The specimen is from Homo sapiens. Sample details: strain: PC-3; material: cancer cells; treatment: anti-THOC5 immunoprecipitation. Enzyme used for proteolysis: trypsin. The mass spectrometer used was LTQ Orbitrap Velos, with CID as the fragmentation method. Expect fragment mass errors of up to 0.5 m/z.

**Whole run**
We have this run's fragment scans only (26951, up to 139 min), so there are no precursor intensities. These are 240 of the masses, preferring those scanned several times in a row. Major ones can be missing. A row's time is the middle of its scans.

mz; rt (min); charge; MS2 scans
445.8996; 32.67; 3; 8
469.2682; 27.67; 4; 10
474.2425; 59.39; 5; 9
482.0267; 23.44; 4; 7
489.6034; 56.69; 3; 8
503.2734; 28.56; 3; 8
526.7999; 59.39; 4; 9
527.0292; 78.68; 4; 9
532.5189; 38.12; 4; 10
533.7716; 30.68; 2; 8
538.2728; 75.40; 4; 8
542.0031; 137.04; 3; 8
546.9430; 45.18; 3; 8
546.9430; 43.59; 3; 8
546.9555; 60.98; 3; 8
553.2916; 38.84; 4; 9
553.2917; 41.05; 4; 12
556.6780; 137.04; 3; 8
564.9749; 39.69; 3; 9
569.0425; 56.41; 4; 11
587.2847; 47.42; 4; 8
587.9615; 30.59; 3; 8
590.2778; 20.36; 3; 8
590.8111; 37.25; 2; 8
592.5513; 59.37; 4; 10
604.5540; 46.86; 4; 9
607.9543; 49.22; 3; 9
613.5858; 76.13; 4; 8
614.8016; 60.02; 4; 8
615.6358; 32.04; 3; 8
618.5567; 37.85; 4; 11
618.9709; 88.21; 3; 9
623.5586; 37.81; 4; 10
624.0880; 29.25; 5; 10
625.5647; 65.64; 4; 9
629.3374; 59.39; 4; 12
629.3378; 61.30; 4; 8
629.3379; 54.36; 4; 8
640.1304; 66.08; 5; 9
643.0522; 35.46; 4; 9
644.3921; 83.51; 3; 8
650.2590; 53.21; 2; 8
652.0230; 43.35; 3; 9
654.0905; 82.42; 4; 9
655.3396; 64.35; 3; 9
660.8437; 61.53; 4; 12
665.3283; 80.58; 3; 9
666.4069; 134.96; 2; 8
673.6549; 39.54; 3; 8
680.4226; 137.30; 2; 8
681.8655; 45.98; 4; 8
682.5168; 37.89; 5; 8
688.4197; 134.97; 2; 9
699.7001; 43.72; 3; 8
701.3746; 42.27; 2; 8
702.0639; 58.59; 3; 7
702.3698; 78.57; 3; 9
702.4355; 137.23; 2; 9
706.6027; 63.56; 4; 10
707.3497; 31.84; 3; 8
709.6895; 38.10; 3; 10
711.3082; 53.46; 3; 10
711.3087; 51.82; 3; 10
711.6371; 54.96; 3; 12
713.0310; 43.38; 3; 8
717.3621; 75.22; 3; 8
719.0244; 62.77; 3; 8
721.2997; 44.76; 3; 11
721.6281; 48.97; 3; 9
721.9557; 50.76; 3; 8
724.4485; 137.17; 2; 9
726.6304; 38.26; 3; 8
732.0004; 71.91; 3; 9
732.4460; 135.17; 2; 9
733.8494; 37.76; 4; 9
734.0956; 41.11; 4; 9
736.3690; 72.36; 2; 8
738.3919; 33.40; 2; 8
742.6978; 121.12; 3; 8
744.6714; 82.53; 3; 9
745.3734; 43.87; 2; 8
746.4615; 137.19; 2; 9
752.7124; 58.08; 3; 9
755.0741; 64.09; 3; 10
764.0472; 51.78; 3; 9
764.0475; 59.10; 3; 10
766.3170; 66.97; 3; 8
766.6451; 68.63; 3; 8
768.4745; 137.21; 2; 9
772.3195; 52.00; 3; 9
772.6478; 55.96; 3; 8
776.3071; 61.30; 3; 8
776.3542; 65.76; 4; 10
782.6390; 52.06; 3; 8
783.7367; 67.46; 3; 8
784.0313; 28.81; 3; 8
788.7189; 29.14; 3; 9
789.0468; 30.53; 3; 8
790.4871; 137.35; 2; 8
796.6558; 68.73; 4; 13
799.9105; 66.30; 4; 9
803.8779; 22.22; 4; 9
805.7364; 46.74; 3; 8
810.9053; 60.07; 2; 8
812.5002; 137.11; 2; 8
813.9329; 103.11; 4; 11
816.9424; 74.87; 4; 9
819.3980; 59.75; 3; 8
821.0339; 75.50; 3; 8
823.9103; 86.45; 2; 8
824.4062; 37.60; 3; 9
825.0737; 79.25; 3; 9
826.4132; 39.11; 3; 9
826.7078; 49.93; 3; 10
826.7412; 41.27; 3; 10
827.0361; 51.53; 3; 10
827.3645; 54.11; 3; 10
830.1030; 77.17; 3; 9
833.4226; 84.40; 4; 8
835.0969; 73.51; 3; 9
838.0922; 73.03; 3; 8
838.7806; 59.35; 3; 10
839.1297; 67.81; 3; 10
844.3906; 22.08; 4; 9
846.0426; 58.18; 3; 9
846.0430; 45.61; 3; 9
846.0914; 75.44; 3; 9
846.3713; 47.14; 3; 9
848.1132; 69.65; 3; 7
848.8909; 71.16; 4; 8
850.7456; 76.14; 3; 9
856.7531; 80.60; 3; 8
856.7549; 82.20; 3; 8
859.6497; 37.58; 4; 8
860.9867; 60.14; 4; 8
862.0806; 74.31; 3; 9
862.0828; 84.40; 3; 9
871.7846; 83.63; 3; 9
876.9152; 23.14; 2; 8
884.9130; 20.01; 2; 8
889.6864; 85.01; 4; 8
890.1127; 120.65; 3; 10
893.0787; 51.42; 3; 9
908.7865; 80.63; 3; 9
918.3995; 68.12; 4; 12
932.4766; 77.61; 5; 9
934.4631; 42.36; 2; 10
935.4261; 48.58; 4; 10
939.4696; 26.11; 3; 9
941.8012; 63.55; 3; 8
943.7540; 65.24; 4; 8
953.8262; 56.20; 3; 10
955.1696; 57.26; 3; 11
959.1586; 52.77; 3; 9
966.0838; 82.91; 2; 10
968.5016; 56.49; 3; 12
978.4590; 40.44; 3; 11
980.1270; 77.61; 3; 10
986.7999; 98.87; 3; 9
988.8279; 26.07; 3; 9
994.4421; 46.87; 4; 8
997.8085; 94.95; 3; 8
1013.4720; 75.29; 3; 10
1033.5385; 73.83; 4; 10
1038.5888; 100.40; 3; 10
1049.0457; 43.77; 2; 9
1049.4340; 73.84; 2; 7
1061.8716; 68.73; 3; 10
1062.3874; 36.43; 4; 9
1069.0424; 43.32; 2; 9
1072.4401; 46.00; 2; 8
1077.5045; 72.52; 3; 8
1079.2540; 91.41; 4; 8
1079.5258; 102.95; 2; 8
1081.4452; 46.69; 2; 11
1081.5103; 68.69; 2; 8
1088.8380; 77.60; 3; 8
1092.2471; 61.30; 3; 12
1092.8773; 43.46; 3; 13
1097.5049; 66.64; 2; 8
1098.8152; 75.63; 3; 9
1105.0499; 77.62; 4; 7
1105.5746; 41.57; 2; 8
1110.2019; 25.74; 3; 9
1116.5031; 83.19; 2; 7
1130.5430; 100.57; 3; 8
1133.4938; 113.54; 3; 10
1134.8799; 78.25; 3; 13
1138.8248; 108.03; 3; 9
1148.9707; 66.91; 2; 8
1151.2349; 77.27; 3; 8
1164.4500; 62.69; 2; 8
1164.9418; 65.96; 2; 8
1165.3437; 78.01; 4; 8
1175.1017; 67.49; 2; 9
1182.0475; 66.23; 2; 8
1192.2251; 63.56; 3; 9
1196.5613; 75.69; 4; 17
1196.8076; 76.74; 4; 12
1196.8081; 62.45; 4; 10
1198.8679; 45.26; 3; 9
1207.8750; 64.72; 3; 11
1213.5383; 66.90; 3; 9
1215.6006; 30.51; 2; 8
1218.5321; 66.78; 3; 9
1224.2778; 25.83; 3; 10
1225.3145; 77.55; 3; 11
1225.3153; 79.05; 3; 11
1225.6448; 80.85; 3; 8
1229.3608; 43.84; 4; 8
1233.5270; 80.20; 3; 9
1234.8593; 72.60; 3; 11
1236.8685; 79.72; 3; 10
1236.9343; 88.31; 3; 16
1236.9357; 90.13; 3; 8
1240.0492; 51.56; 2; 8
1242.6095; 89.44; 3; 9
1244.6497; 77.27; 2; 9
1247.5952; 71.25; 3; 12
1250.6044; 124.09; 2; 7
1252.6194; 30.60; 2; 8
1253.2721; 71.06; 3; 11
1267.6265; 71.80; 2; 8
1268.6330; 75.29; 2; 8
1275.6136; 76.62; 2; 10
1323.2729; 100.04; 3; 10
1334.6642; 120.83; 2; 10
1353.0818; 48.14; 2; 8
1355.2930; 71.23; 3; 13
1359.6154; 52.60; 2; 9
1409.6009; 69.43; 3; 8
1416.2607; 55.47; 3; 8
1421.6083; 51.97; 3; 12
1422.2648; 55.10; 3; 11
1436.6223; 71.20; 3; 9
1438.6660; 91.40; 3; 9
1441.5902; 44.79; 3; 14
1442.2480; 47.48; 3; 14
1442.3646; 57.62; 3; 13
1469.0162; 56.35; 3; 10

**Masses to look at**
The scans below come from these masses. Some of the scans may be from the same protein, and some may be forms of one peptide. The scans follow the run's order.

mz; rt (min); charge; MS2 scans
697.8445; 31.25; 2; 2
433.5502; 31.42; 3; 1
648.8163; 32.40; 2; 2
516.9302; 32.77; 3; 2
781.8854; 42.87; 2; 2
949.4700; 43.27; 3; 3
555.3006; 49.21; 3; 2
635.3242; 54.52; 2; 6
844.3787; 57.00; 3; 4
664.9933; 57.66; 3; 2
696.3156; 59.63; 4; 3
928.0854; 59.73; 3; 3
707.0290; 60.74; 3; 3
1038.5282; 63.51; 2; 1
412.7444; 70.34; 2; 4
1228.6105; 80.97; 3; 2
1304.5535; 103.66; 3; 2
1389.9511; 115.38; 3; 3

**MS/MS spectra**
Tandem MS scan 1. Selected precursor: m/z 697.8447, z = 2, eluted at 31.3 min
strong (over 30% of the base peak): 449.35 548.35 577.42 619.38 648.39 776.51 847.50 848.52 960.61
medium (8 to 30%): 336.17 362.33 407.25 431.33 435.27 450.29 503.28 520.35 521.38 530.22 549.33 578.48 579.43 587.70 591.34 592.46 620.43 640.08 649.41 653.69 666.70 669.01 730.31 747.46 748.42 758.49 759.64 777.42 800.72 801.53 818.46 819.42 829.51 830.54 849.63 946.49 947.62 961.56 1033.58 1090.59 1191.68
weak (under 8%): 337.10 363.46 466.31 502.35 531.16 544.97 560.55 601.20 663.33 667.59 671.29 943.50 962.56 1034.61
Assignments:
362.33: y4
449.35: y5
577.42: y6
648.39: y7
776.51: y8
847.50: y9
960.61: y10
336.17: b3
435.27: b4
548.35: b5
619.38: b6
747.46: b7
818.46: b8
946.49: b9
1033.58: b10
1090.59: b11
1191.68: b12
431.33: y5-18
758.49: y8-18
829.51: y9-18
943.50: y10-17
407.25: a4
520.35: a5
591.34: a6
450.29: y5 M+1
549.33: b5 M+1
578.48: y6 M+1
620.43: b6 M+1
649.41: y7 M+1
777.42: y8 M+1
819.42: b8 M+1
848.52: y9 M+1
947.62: b9 M+1
961.56: y10 M+1
1034.61: b10 M+1
Best hit: GYDVIAQAQSGTGK
Posterior probability: 99%
Source protein: Eukaryotic initiation factor 4A-I (EIF4A1, P60842) (or a close relative)

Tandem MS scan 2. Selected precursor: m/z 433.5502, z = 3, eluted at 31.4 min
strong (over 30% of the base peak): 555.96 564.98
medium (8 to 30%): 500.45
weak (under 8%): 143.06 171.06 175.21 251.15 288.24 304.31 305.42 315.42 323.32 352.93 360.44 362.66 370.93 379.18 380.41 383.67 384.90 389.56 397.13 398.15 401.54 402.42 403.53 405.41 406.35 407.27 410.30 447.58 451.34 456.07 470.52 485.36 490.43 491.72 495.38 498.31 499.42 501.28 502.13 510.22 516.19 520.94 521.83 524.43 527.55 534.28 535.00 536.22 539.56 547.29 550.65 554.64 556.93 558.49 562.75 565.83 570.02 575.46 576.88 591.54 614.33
Assignments:
500.45: y9^2
564.98: y10^2
614.33: y11^2
171.06: b2
576.88: b11^2
555.96: y10-18^2
Best hit: AVEGDCDIHVLK
Posterior probability: 80%
Close rivals: something else - 20%
Source protein: Alpha-2-HS-glycoprotein (AHSG, P12763, Bos taurus), a common contaminant, if the peptide is right

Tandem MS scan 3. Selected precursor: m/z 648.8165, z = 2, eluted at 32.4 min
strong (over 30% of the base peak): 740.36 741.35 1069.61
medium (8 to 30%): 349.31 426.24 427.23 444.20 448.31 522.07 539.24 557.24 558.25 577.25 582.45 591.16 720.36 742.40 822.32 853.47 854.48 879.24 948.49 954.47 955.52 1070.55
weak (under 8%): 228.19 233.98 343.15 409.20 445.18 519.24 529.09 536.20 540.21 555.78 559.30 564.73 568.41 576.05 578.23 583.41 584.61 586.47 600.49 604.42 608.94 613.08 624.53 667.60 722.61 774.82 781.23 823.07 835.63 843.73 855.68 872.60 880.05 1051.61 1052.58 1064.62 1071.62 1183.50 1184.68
Assignments:
349.31: y3
448.31: y4
577.25: y5
740.36: y6
853.47: y7
954.47: y8
1069.61: y9
1183.50: y10
228.19: b2
343.15: b3
444.20: b4
557.24: b5
720.36: b6
948.49: b8
1051.61: y9-18
426.24: b4-18
427.23: b4-17
539.24: b5-18
445.18: b4 M+1
558.25: b5 M+1
578.23: y5 M+1
741.35: y6 M+1
955.52: y8 M+1
1070.55: y9 M+1
1184.68: y10 M+1
Best hit: INDTIYEVDSK
Posterior probability: 99%
Source protein: Helicase POLQ-like (HELQ, Q8TDG4)

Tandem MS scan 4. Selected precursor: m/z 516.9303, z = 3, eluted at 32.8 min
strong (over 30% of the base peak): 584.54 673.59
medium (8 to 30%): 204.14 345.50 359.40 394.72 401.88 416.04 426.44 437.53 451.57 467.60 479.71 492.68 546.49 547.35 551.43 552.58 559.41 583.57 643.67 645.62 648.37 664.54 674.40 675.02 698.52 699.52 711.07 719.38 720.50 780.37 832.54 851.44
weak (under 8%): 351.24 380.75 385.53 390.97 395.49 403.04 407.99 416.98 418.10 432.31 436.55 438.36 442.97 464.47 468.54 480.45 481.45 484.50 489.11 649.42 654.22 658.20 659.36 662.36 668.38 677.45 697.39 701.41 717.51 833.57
Assignments:
204.14: y2
677.45: y6
780.37: y7
851.44: y8
426.44: y8^2
648.37: y12^2
480.45: b4
551.43: b5
698.52: b6
385.53: b7^2
673.59: b12^2
659.36: y6-18
664.54: b12-18^2
552.58: b5 M+1
699.52: b6 M+1
Best hit: RPLLAFACDDKDGK
Posterior probability: 90%
Source protein: THO complex subunit 3 (THOC3, Q96J01)

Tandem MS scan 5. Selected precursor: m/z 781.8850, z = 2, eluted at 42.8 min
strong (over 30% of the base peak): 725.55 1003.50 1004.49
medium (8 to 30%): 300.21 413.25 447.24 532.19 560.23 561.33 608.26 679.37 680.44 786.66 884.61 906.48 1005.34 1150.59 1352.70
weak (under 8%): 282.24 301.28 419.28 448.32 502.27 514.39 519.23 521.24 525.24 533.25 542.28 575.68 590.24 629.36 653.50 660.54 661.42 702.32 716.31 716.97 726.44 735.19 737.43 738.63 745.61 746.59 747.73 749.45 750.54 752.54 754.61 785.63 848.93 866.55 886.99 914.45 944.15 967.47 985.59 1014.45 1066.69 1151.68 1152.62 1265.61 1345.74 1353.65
Assignments:
521.24: y5
608.26: y6
679.37: y7
906.48: y10
1003.50: y11
502.27: y11^2
1150.59: y12
1265.61: y13
1352.70: y14
725.55: y15^2
413.25: b4
560.23: b5
884.61: b9
1345.74: b14
590.24: y6-18
985.59: y11-18
542.28: b5-18
866.55: b9-18
532.19: a5
629.36: a6
561.33: b5 M+1
680.44: y7 M+1
1004.49: y11 M+1
1151.68: y12 M+1
1353.65: y14 M+1
Best hit: LPSDFPGAVASSTDKA
Posterior probability: 99%
Source protein: Helicase POLQ-like (HELQ, Q8TDG4)

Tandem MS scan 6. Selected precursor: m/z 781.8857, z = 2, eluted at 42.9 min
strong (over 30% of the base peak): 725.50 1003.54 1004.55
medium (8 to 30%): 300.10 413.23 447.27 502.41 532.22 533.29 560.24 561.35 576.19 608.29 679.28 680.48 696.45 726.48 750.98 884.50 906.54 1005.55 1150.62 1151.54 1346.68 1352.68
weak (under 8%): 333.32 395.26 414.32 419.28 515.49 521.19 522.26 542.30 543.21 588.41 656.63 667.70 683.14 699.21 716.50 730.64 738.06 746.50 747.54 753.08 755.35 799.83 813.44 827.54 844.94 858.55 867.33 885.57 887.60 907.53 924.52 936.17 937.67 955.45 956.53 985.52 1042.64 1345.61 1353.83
Same precursor as scan 5 and at about the same time. The peaks in common include that scan's y6, y7, y10, y11, y11^2, y12, y14 and y15^2.
Assignments:
333.32: y3
521.19: y5
608.29: y6
679.28: y7
906.54: y10
1003.54: y11
502.41: y11^2
1150.62: y12
1352.68: y14
725.50: y15^2
413.23: b4
560.24: b5
884.50: b9
955.45: b10
1042.64: b11
1345.61: b14
985.52: y11-18
395.26: b4-18
542.30: b5-18
696.45: b7-18
532.22: a5
414.32: b4 M+1
561.35: b5 M+1
885.57: b9 M+1
907.53: y10 M+1
1004.55: y11 M+1
1151.54: y12 M+1
1353.83: y14 M+1
Best hit: LPSDFPGAVASSTDKA
Posterior probability: 99%
Source protein: Helicase POLQ-like (HELQ, Q8TDG4)

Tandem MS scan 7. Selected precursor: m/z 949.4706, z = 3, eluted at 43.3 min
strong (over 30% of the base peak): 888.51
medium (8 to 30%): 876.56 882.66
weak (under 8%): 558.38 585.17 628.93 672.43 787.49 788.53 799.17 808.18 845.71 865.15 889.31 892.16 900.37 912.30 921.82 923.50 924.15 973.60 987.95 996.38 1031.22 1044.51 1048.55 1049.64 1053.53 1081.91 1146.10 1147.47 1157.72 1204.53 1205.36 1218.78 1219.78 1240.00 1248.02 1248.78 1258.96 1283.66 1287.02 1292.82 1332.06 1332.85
Assignments:
672.43: y6
1048.55: y9
845.71: y16^2
1081.91: y20^2
1204.53: y22^2
1248.02: y23^2
1332.06: y25^2
888.51: y25^3
1049.64: y9 M+1
Best hit: LAPASNMTSQRPVSSTGINFDNPSVQK
Posterior probability: 99%
Source protein: Nuclear receptor coactivator 5 (NCOA5, Q9HCD5)

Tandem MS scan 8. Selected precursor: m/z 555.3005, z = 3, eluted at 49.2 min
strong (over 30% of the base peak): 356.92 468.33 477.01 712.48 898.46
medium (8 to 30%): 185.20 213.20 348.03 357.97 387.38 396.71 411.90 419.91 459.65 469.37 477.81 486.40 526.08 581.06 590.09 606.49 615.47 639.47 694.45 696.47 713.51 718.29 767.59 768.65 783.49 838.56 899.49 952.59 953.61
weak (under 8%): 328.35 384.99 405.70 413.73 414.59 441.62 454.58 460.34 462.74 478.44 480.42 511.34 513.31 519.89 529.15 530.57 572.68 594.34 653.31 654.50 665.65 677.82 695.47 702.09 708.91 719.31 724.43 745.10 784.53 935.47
Assignments:
387.38: y3
486.40: y4
615.47: y5
712.48: y6
356.92: y6^2
653.31: b6
767.59: b7
838.56: b8
419.91: b8^2
952.59: b9
477.01: b9^2
639.47: b12^2
694.45: y6-18
581.06: b11-18^2
713.51: y6 M+1
768.65: b7 M+1
Best hit: SLMHLANANPEVLVR
Posterior probability: 99%
Source protein: Helicase POLQ-like (HELQ, Q8TDG4)

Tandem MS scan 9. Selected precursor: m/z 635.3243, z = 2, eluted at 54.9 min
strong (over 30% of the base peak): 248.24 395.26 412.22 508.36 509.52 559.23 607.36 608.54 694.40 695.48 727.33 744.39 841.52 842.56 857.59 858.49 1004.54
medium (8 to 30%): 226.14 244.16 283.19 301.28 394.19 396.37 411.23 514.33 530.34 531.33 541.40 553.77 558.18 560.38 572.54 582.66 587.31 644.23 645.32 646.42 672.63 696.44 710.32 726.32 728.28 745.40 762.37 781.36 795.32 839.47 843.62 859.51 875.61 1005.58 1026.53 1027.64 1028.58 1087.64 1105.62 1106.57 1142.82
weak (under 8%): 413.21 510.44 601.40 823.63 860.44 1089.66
Assignments:
248.24: y2
395.26: y3
508.36: y4
607.36: y5
694.40: y6
841.52: y7
1026.53: y9
244.16: b2
301.28: b3
762.37: b7
823.63: y7-18
226.14: b2-18
283.19: b3-18
411.23: b4-18
412.22: b4-17
558.18: b5-18
559.23: b5-17
645.32: b6-18
744.39: b7-18
1004.54: b9-18
1105.62: b10-18
396.37: y3 M+1
413.21: b4-17 M+1
509.52: y4 M+1
560.38: b5-17 M+1
695.48: y6 M+1
745.40: b7-18 M+1
842.56: y7 M+1
1005.58: b9-18 M+1
1027.64: y9 M+1
Best hit: QDGQFSVLFTK
Posterior probability: 99%
Source protein: Alpha-2-HS-glycoprotein (AHSG, P12763, Bos taurus), a common contaminant

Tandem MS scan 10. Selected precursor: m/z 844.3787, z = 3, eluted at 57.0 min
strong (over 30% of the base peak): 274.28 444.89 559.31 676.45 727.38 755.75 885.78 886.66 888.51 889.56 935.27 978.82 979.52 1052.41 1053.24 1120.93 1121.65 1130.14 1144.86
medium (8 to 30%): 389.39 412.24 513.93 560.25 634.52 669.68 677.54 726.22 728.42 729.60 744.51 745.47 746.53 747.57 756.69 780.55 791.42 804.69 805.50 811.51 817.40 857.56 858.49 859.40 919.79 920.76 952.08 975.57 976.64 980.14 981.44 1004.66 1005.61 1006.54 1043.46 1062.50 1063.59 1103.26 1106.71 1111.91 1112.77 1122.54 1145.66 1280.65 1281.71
Assignments:
274.28: y2
389.39: y3
676.45: y6
791.42: y7
888.51: y8
444.89: y8^2
975.57: y9
1062.50: y10
1280.65: y12
755.75: y14^2
885.78: y16^2
935.27: y17^2
978.82: y18^2
1052.41: y19^2
1144.86: y21^2
746.53: y14-18^2
412.24: b4-17
559.31: b5-17
745.47: b7-17
857.56: b8-18
858.49: b8-17
1004.66: b9-18
1005.61: b9-17
744.51: b7-18 or y20^3
560.25: b5-17 M+1
677.54: y6 M+1
859.40: b8-17 M+1
889.56: y8 M+1
976.64: y9 M+1
1006.54: b9-17 M+1
1063.59: y10 M+1
1281.71: y12 M+1
Best hit: QDGQFSVLFTKCDSSPDSAEDVR
Posterior probability: 90%
Source protein: Alpha-2-HS-glycoprotein (AHSG, P12763, Bos taurus), a common contaminant

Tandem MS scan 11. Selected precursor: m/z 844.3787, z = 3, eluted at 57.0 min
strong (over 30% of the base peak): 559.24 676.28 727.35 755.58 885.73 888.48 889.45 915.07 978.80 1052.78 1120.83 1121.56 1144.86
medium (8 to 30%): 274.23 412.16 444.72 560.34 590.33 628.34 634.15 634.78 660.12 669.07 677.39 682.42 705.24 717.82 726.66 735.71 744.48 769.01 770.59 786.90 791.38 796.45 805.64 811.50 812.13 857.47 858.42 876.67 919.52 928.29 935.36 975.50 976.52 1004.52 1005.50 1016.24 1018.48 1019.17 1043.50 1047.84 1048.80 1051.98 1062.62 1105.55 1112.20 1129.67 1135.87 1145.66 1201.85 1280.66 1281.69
Same precursor as scan 10 and at about the same time. Shared peaks include that scan's y10, y12, y14^2, y16^2, y17^2, y18^2, y19^2 and y21^2.
Assignments:
274.23: y2
676.28: y6
791.38: y7
888.48: y8
444.72: y8^2
975.50: y9
1062.62: y10
1280.66: y12
705.24: y13^2
755.58: y14^2
885.73: y16^2
935.36: y17^2
978.80: y18^2
1051.98: y19^2
1144.86: y21^2
735.71: b13^2
1129.67: b21^2
412.16: b4-17
559.24: b5-17
857.47: b8-18
1004.52: b9-18
1105.55: b10-18
669.07: b12-18^2
919.52: b17-18^2
1120.83: b21-18^2
744.48: b7-18 or y20^3
560.34: b5-17 M+1
677.39: y6 M+1
889.45: y8 M+1
976.52: y9 M+1
1005.50: b9-18 M+1
1281.69: y12 M+1
Best hit: QDGQFSVLFTKCDSSPDSAEDVR
Posterior probability: 90%
Source protein: Alpha-2-HS-glycoprotein (AHSG, P12763, Bos taurus), a common contaminant

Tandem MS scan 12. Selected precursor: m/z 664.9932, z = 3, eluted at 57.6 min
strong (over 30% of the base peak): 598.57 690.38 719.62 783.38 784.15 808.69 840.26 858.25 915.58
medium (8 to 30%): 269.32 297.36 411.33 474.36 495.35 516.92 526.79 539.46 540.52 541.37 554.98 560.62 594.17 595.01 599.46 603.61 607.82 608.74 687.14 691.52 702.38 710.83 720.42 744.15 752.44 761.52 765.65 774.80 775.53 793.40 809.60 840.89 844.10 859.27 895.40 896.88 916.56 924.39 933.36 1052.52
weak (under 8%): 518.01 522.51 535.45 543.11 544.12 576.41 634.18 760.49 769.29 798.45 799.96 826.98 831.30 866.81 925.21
Assignments:
474.36: y4
690.38: y6
761.52: y7
598.57: y10^2
719.62: y12^2
783.38: y13^2
840.26: y14^2
560.62: y14^3
933.36: y15^2
798.45: b6
535.45: b8^2
760.49: b12^2
866.81: b14^2
895.40: b7-18
808.69: b13-18^2
691.52: y6 M+1
Best hit: QWLQEIDRYASENVNK
Posterior probability: 99%
Source protein: Ras-related protein Rab-1B (RAB1B, Q9H0U4) (or a close relative)

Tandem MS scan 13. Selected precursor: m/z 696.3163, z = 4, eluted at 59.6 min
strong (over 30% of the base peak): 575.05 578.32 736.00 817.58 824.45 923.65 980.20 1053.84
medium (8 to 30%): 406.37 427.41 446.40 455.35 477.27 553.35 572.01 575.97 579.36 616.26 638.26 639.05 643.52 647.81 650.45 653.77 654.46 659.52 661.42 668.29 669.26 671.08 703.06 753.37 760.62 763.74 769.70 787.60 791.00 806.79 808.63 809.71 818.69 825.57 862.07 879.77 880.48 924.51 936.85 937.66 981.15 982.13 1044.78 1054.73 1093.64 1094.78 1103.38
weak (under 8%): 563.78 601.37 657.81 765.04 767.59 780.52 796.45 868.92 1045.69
Assignments:
406.37: y4
477.27: y5
578.32: y6
824.45: y8
553.35: b6
668.29: b7
796.45: b8
455.35: b9^2
760.62: b14^2
817.58: b15^2
923.65: b17^2
980.20: b18^2
1053.84: b19^2
1103.38: b20^2
736.00: b20^3
937.66: y9 or y17^2
579.36: y6 M+1
825.57: y8 M+1
Best hit: GHGDSVDQLCWHPSNPDLFVTASGDK
Posterior probability: 90%
Source protein: THO complex subunit 3 (THOC3, Q96J01)

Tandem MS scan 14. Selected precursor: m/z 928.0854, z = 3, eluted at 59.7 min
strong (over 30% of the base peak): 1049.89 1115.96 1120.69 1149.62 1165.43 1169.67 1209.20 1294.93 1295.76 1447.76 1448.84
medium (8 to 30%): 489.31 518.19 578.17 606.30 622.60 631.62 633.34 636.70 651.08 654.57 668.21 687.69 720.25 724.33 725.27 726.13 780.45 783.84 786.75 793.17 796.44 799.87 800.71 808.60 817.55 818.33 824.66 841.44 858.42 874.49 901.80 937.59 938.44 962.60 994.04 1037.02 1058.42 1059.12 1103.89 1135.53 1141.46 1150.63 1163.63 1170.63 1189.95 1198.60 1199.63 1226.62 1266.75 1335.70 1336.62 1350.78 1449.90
Same neutral mass as scan 13, in a different charge state and at about the same time. The peaks in common include that scan's b7, b8 and b15^2.
Assignments:
937.59: y9
1149.62: y11
1350.78: y13
1447.76: y14
724.33: y14^2
994.04: y18^2
1115.96: y20^2
1165.43: y21^2
1294.93: y24^2
668.21: b7
796.44: b8
1198.60: b11
1335.70: b12
817.55: b15^2
793.17: y15^2 or b22^3
938.44: y9 M+1
1150.63: y11 M+1
1199.63: b11 M+1
1336.62: b12 M+1
1448.84: y14 M+1
Best hit: GHGDSVDQLCWHPSNPDLFVTASGDK
Posterior probability: 90%
Source protein: THO complex subunit 3 (THOC3, Q96J01)

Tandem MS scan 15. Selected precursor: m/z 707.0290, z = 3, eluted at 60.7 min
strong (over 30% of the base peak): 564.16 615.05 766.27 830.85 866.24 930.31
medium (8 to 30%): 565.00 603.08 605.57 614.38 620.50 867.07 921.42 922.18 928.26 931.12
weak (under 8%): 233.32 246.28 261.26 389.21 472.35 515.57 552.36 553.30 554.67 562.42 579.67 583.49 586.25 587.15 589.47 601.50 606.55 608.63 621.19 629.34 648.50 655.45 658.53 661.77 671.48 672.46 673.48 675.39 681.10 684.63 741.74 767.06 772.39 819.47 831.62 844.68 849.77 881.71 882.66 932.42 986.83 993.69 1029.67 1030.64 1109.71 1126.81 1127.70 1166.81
Assignments:
603.08: y10^2
766.27: y12^2
830.85: y13^2
620.50: y15^3
261.26: b2
589.47: b5
614.38: y15-18^3
866.24: y14^2 or b14^2
930.31: y15^2 or b15^2
Best hit: FLQAEYYTSQFRPVELK
Posterior probability: 99%
Source protein: Helicase POLQ-like (HELQ, Q8TDG4)

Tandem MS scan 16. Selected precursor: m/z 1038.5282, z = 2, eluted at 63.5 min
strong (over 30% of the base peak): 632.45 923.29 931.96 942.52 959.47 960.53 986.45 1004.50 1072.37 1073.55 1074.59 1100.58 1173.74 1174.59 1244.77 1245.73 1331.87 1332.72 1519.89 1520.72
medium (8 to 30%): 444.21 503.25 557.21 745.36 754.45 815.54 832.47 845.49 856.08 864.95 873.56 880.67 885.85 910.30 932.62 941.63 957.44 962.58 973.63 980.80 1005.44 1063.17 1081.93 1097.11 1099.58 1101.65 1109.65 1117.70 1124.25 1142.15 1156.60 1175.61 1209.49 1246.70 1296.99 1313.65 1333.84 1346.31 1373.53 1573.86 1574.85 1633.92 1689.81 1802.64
Assignments:
503.25: y4
632.45: y5
845.49: y7
959.47: y8
1173.74: y10
1244.77: y11
1331.87: y12
1519.89: y14
873.56: y16^2
444.21: b4
745.36: b7
832.47: b8
1004.50: b10
1117.70: b11
1573.86: b15
941.63: y8-18
942.52: y8-17
1156.60: y10-17
815.54: b8-17
960.53: y8 M+1
1005.44: b10 M+1
1174.59: y10 M+1
1245.73: y11 M+1
1520.72: y14 M+1
1574.85: b15 M+1
Best hit: TTQIIGMSATLNNVEDLQK
Posterior probability: 99%
Source protein: Helicase POLQ-like (HELQ, Q8TDG4)

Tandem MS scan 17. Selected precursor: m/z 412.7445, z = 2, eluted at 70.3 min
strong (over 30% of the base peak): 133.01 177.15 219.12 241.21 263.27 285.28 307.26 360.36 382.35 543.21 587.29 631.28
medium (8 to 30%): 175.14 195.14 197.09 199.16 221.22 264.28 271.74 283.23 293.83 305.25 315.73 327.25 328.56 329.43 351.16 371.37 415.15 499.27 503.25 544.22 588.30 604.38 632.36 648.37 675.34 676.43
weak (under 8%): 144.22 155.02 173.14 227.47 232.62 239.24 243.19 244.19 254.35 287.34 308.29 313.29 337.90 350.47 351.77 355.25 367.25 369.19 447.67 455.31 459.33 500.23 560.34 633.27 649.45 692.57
Assignments: none made
Best hit: none found

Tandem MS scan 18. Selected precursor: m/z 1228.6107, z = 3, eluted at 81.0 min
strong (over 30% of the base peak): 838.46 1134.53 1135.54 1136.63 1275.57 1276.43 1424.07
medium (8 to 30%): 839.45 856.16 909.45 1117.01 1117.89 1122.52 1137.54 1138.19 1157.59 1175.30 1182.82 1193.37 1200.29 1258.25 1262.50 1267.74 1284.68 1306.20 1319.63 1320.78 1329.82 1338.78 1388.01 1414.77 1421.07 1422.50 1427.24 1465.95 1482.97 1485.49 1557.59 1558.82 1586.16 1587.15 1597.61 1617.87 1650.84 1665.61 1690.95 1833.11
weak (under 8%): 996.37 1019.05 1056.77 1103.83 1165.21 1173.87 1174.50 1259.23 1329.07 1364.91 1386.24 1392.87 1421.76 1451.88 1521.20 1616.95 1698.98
Assignments:
838.46: y7
909.45: y8
1134.53: y10
1262.50: y11
1319.63: y12
1392.87: y26^2
1421.07: y27^2
1267.74: b13
1616.95: b16
1117.01: b22^2
1182.82: b23^2
1275.57: b25^2
1388.01: b27^2
1690.95: b33^2
1173.87: b23-18^2
839.45: y7 M+1
1135.54: y10 M+1
1320.78: y12 M+1
Best hit: ALDTLIQSGPALSHLVSQTTAQMGQPQAPMGSYQR with an M+1 precursor
Posterior probability: 70%
Close rivals: ALDTLIQSGPALSHLVSQTTAQMGQ[Deamidated]PQAPMGSYQR - 5%; ALDTLIQSGPALSHLVSQTTAQ[Deamidated]MGQPQAPMGSYQR - 5%; something else - 20%
Source protein: Nuclear receptor coactivator 5 (NCOA5, Q9HCD5), if the peptide is right

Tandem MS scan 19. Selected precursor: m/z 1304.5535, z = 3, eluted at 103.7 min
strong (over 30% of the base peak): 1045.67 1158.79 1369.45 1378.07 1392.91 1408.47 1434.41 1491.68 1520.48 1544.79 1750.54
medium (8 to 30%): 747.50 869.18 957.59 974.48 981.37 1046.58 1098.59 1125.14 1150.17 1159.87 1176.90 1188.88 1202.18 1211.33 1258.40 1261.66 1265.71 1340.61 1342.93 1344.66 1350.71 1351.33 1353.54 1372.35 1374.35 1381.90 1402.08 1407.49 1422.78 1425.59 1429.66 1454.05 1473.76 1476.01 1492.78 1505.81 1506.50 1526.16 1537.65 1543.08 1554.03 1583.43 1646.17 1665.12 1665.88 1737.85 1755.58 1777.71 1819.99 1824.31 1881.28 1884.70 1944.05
Assignments:
747.50: y6
974.48: y8
1045.67: y9
1158.79: y10
1392.91: y12
869.18: y15^2
1125.14: y19^2
1211.33: y21^2
1098.59: b11
1344.66: b13
1491.68: b14
1434.41: b26^2
1583.43: b29^2
957.59: y8-17
1473.76: b14-18
1046.58: y9 M+1
1159.87: y10 M+1
1492.78: b14 M+1
Best hit: GVGDQPNDSEVDMFGDYDSFTENSFIAQVDDLEQK
Posterior probability: 90%
Source protein: Helicase POLQ-like (HELQ, Q8TDG4)

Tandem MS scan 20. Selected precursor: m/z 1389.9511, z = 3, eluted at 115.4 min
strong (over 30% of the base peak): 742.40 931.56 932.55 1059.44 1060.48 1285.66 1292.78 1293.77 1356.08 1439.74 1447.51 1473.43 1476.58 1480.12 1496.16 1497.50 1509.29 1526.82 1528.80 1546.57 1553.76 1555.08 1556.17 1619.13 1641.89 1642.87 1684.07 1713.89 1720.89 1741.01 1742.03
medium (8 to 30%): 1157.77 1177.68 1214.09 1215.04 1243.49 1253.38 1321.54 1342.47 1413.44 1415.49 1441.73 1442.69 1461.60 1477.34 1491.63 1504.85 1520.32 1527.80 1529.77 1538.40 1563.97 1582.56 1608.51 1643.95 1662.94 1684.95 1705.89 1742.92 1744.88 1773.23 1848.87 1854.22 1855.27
Assignments:
931.56: y8
1177.68: y10
1292.78: y11
1439.74: y12
1526.82: y13
1641.89: y14
1741.01: y15
1854.22: y16
1413.44: y24^2
1555.08: y27^2
742.40: b7
1059.44: b10
1285.66: b12
1342.47: b13
1157.77: b21^2
1214.09: b22^2
1321.54: b24^2
1441.73: b14 or y25^2
1619.13: b29^2 or y28^2
1060.48: b10 M+1
1293.77: y11 M+1
1527.80: y13 M+1
1642.87: y14 M+1
1742.03: y15 M+1
1855.27: y16 M+1
Best hit: SRDNGPDGMEPEGVIESNWNEIVDSFDDMNLSESLLR with an M+1 precursor
Posterior probability: 35%
Close rivals: SRDNGPDGMEPEGVIESN[Deamidated]WNEIVDSFDDMNLSESLLR - 20%; SRDNGPDGMEPEGVIESNWN[Deamidated]EIVDSFDDMNLSESLLR - 15%; SRDN[Deamidated]GPDGMEPEGVIESNWNEIVDSFDDMNLSESLLR - 10%; something else - 20%
Source protein: Eukaryotic initiation factor 4A-I (EIF4A1, P60842)

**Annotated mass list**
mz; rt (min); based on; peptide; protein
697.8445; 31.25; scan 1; GYDVIAQAQSGTGK; EIF4A1 (or a close relative)
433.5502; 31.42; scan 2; AVEGDCDIHVLK (uncertain); AHSG of Bos taurus, a contaminant, if the peptide is right
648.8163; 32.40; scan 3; INDTIYEVDSK; HELQ
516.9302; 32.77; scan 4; RPLLAFACDDKDGK; THOC3
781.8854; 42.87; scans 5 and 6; LPSDFPGAVASSTDKA; HELQ
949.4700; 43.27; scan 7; LAPASNMTSQRPVSSTGINFDNPSVQK; NCOA5
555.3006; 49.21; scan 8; SLMHLANANPEVLVR; HELQ
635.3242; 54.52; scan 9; QDGQFSVLFTK; AHSG of Bos taurus, a contaminant
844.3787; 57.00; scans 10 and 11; QDGQFSVLFTKCDSSPDSAEDVR; AHSG of Bos taurus, a contaminant
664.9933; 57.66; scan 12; QWLQEIDRYASENVNK; RAB1B (or a close relative)
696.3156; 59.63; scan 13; GHGDSVDQLCWHPSNPDLFVTASGDK; THOC3
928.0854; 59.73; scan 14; GHGDSVDQLCWHPSNPDLFVTASGDK; THOC3
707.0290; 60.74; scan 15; FLQAEYYTSQFRPVELK; HELQ
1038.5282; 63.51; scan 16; TTQIIGMSATLNNVEDLQK; HELQ
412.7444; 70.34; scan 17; probably a PEG-type polymer or detergent, in a series with steps of C2H4O; -
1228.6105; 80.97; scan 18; ALDTLIQSGPALSHLVSQTTAQMGQPQAPMGSYQR with an M+1 precursor (uncertain); NCOA5, if the peptide is right
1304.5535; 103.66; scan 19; GVGDQPNDSEVDMFGDYDSFTENSFIAQVDDLEQK; HELQ
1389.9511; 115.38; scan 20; SRDNGPDGMEPEGVIESNWNEIVDSFDDMNLSESLLR with an M+1 precursor (modification uncertain); EIF4A1

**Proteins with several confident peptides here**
- Scans 1 and 20: 2 peptides of Eukaryotic initiation factor 4A-I (EIF4A1, P60842). These scans cover residues 9-45 and 69-82 of its 406 residues. 1 of the peptides could also come from a close relative.
- Scans 3, 5, 6, 8, 15, 16 and 19: 6 peptides of Helicase POLQ-like (HELQ, Q8TDG4). These scans cover residues 95-129, 490-525, 530-540, 1034-1048 and 1086-1101 of its 1101 residues.
- Scans 4, 13 and 14: 2 peptides of THO complex subunit 3 (THOC3, Q96J01). These scans cover residues 97-122 and 319-332 of its 351 residues.
- Scans 9, 10 and 11: 2 peptides of Alpha-2-HS-glycoprotein (AHSG, P12763, Bos taurus), a common contaminant. These scans cover residues 121-143 of its 359 residues. Scan 2 may belong here too.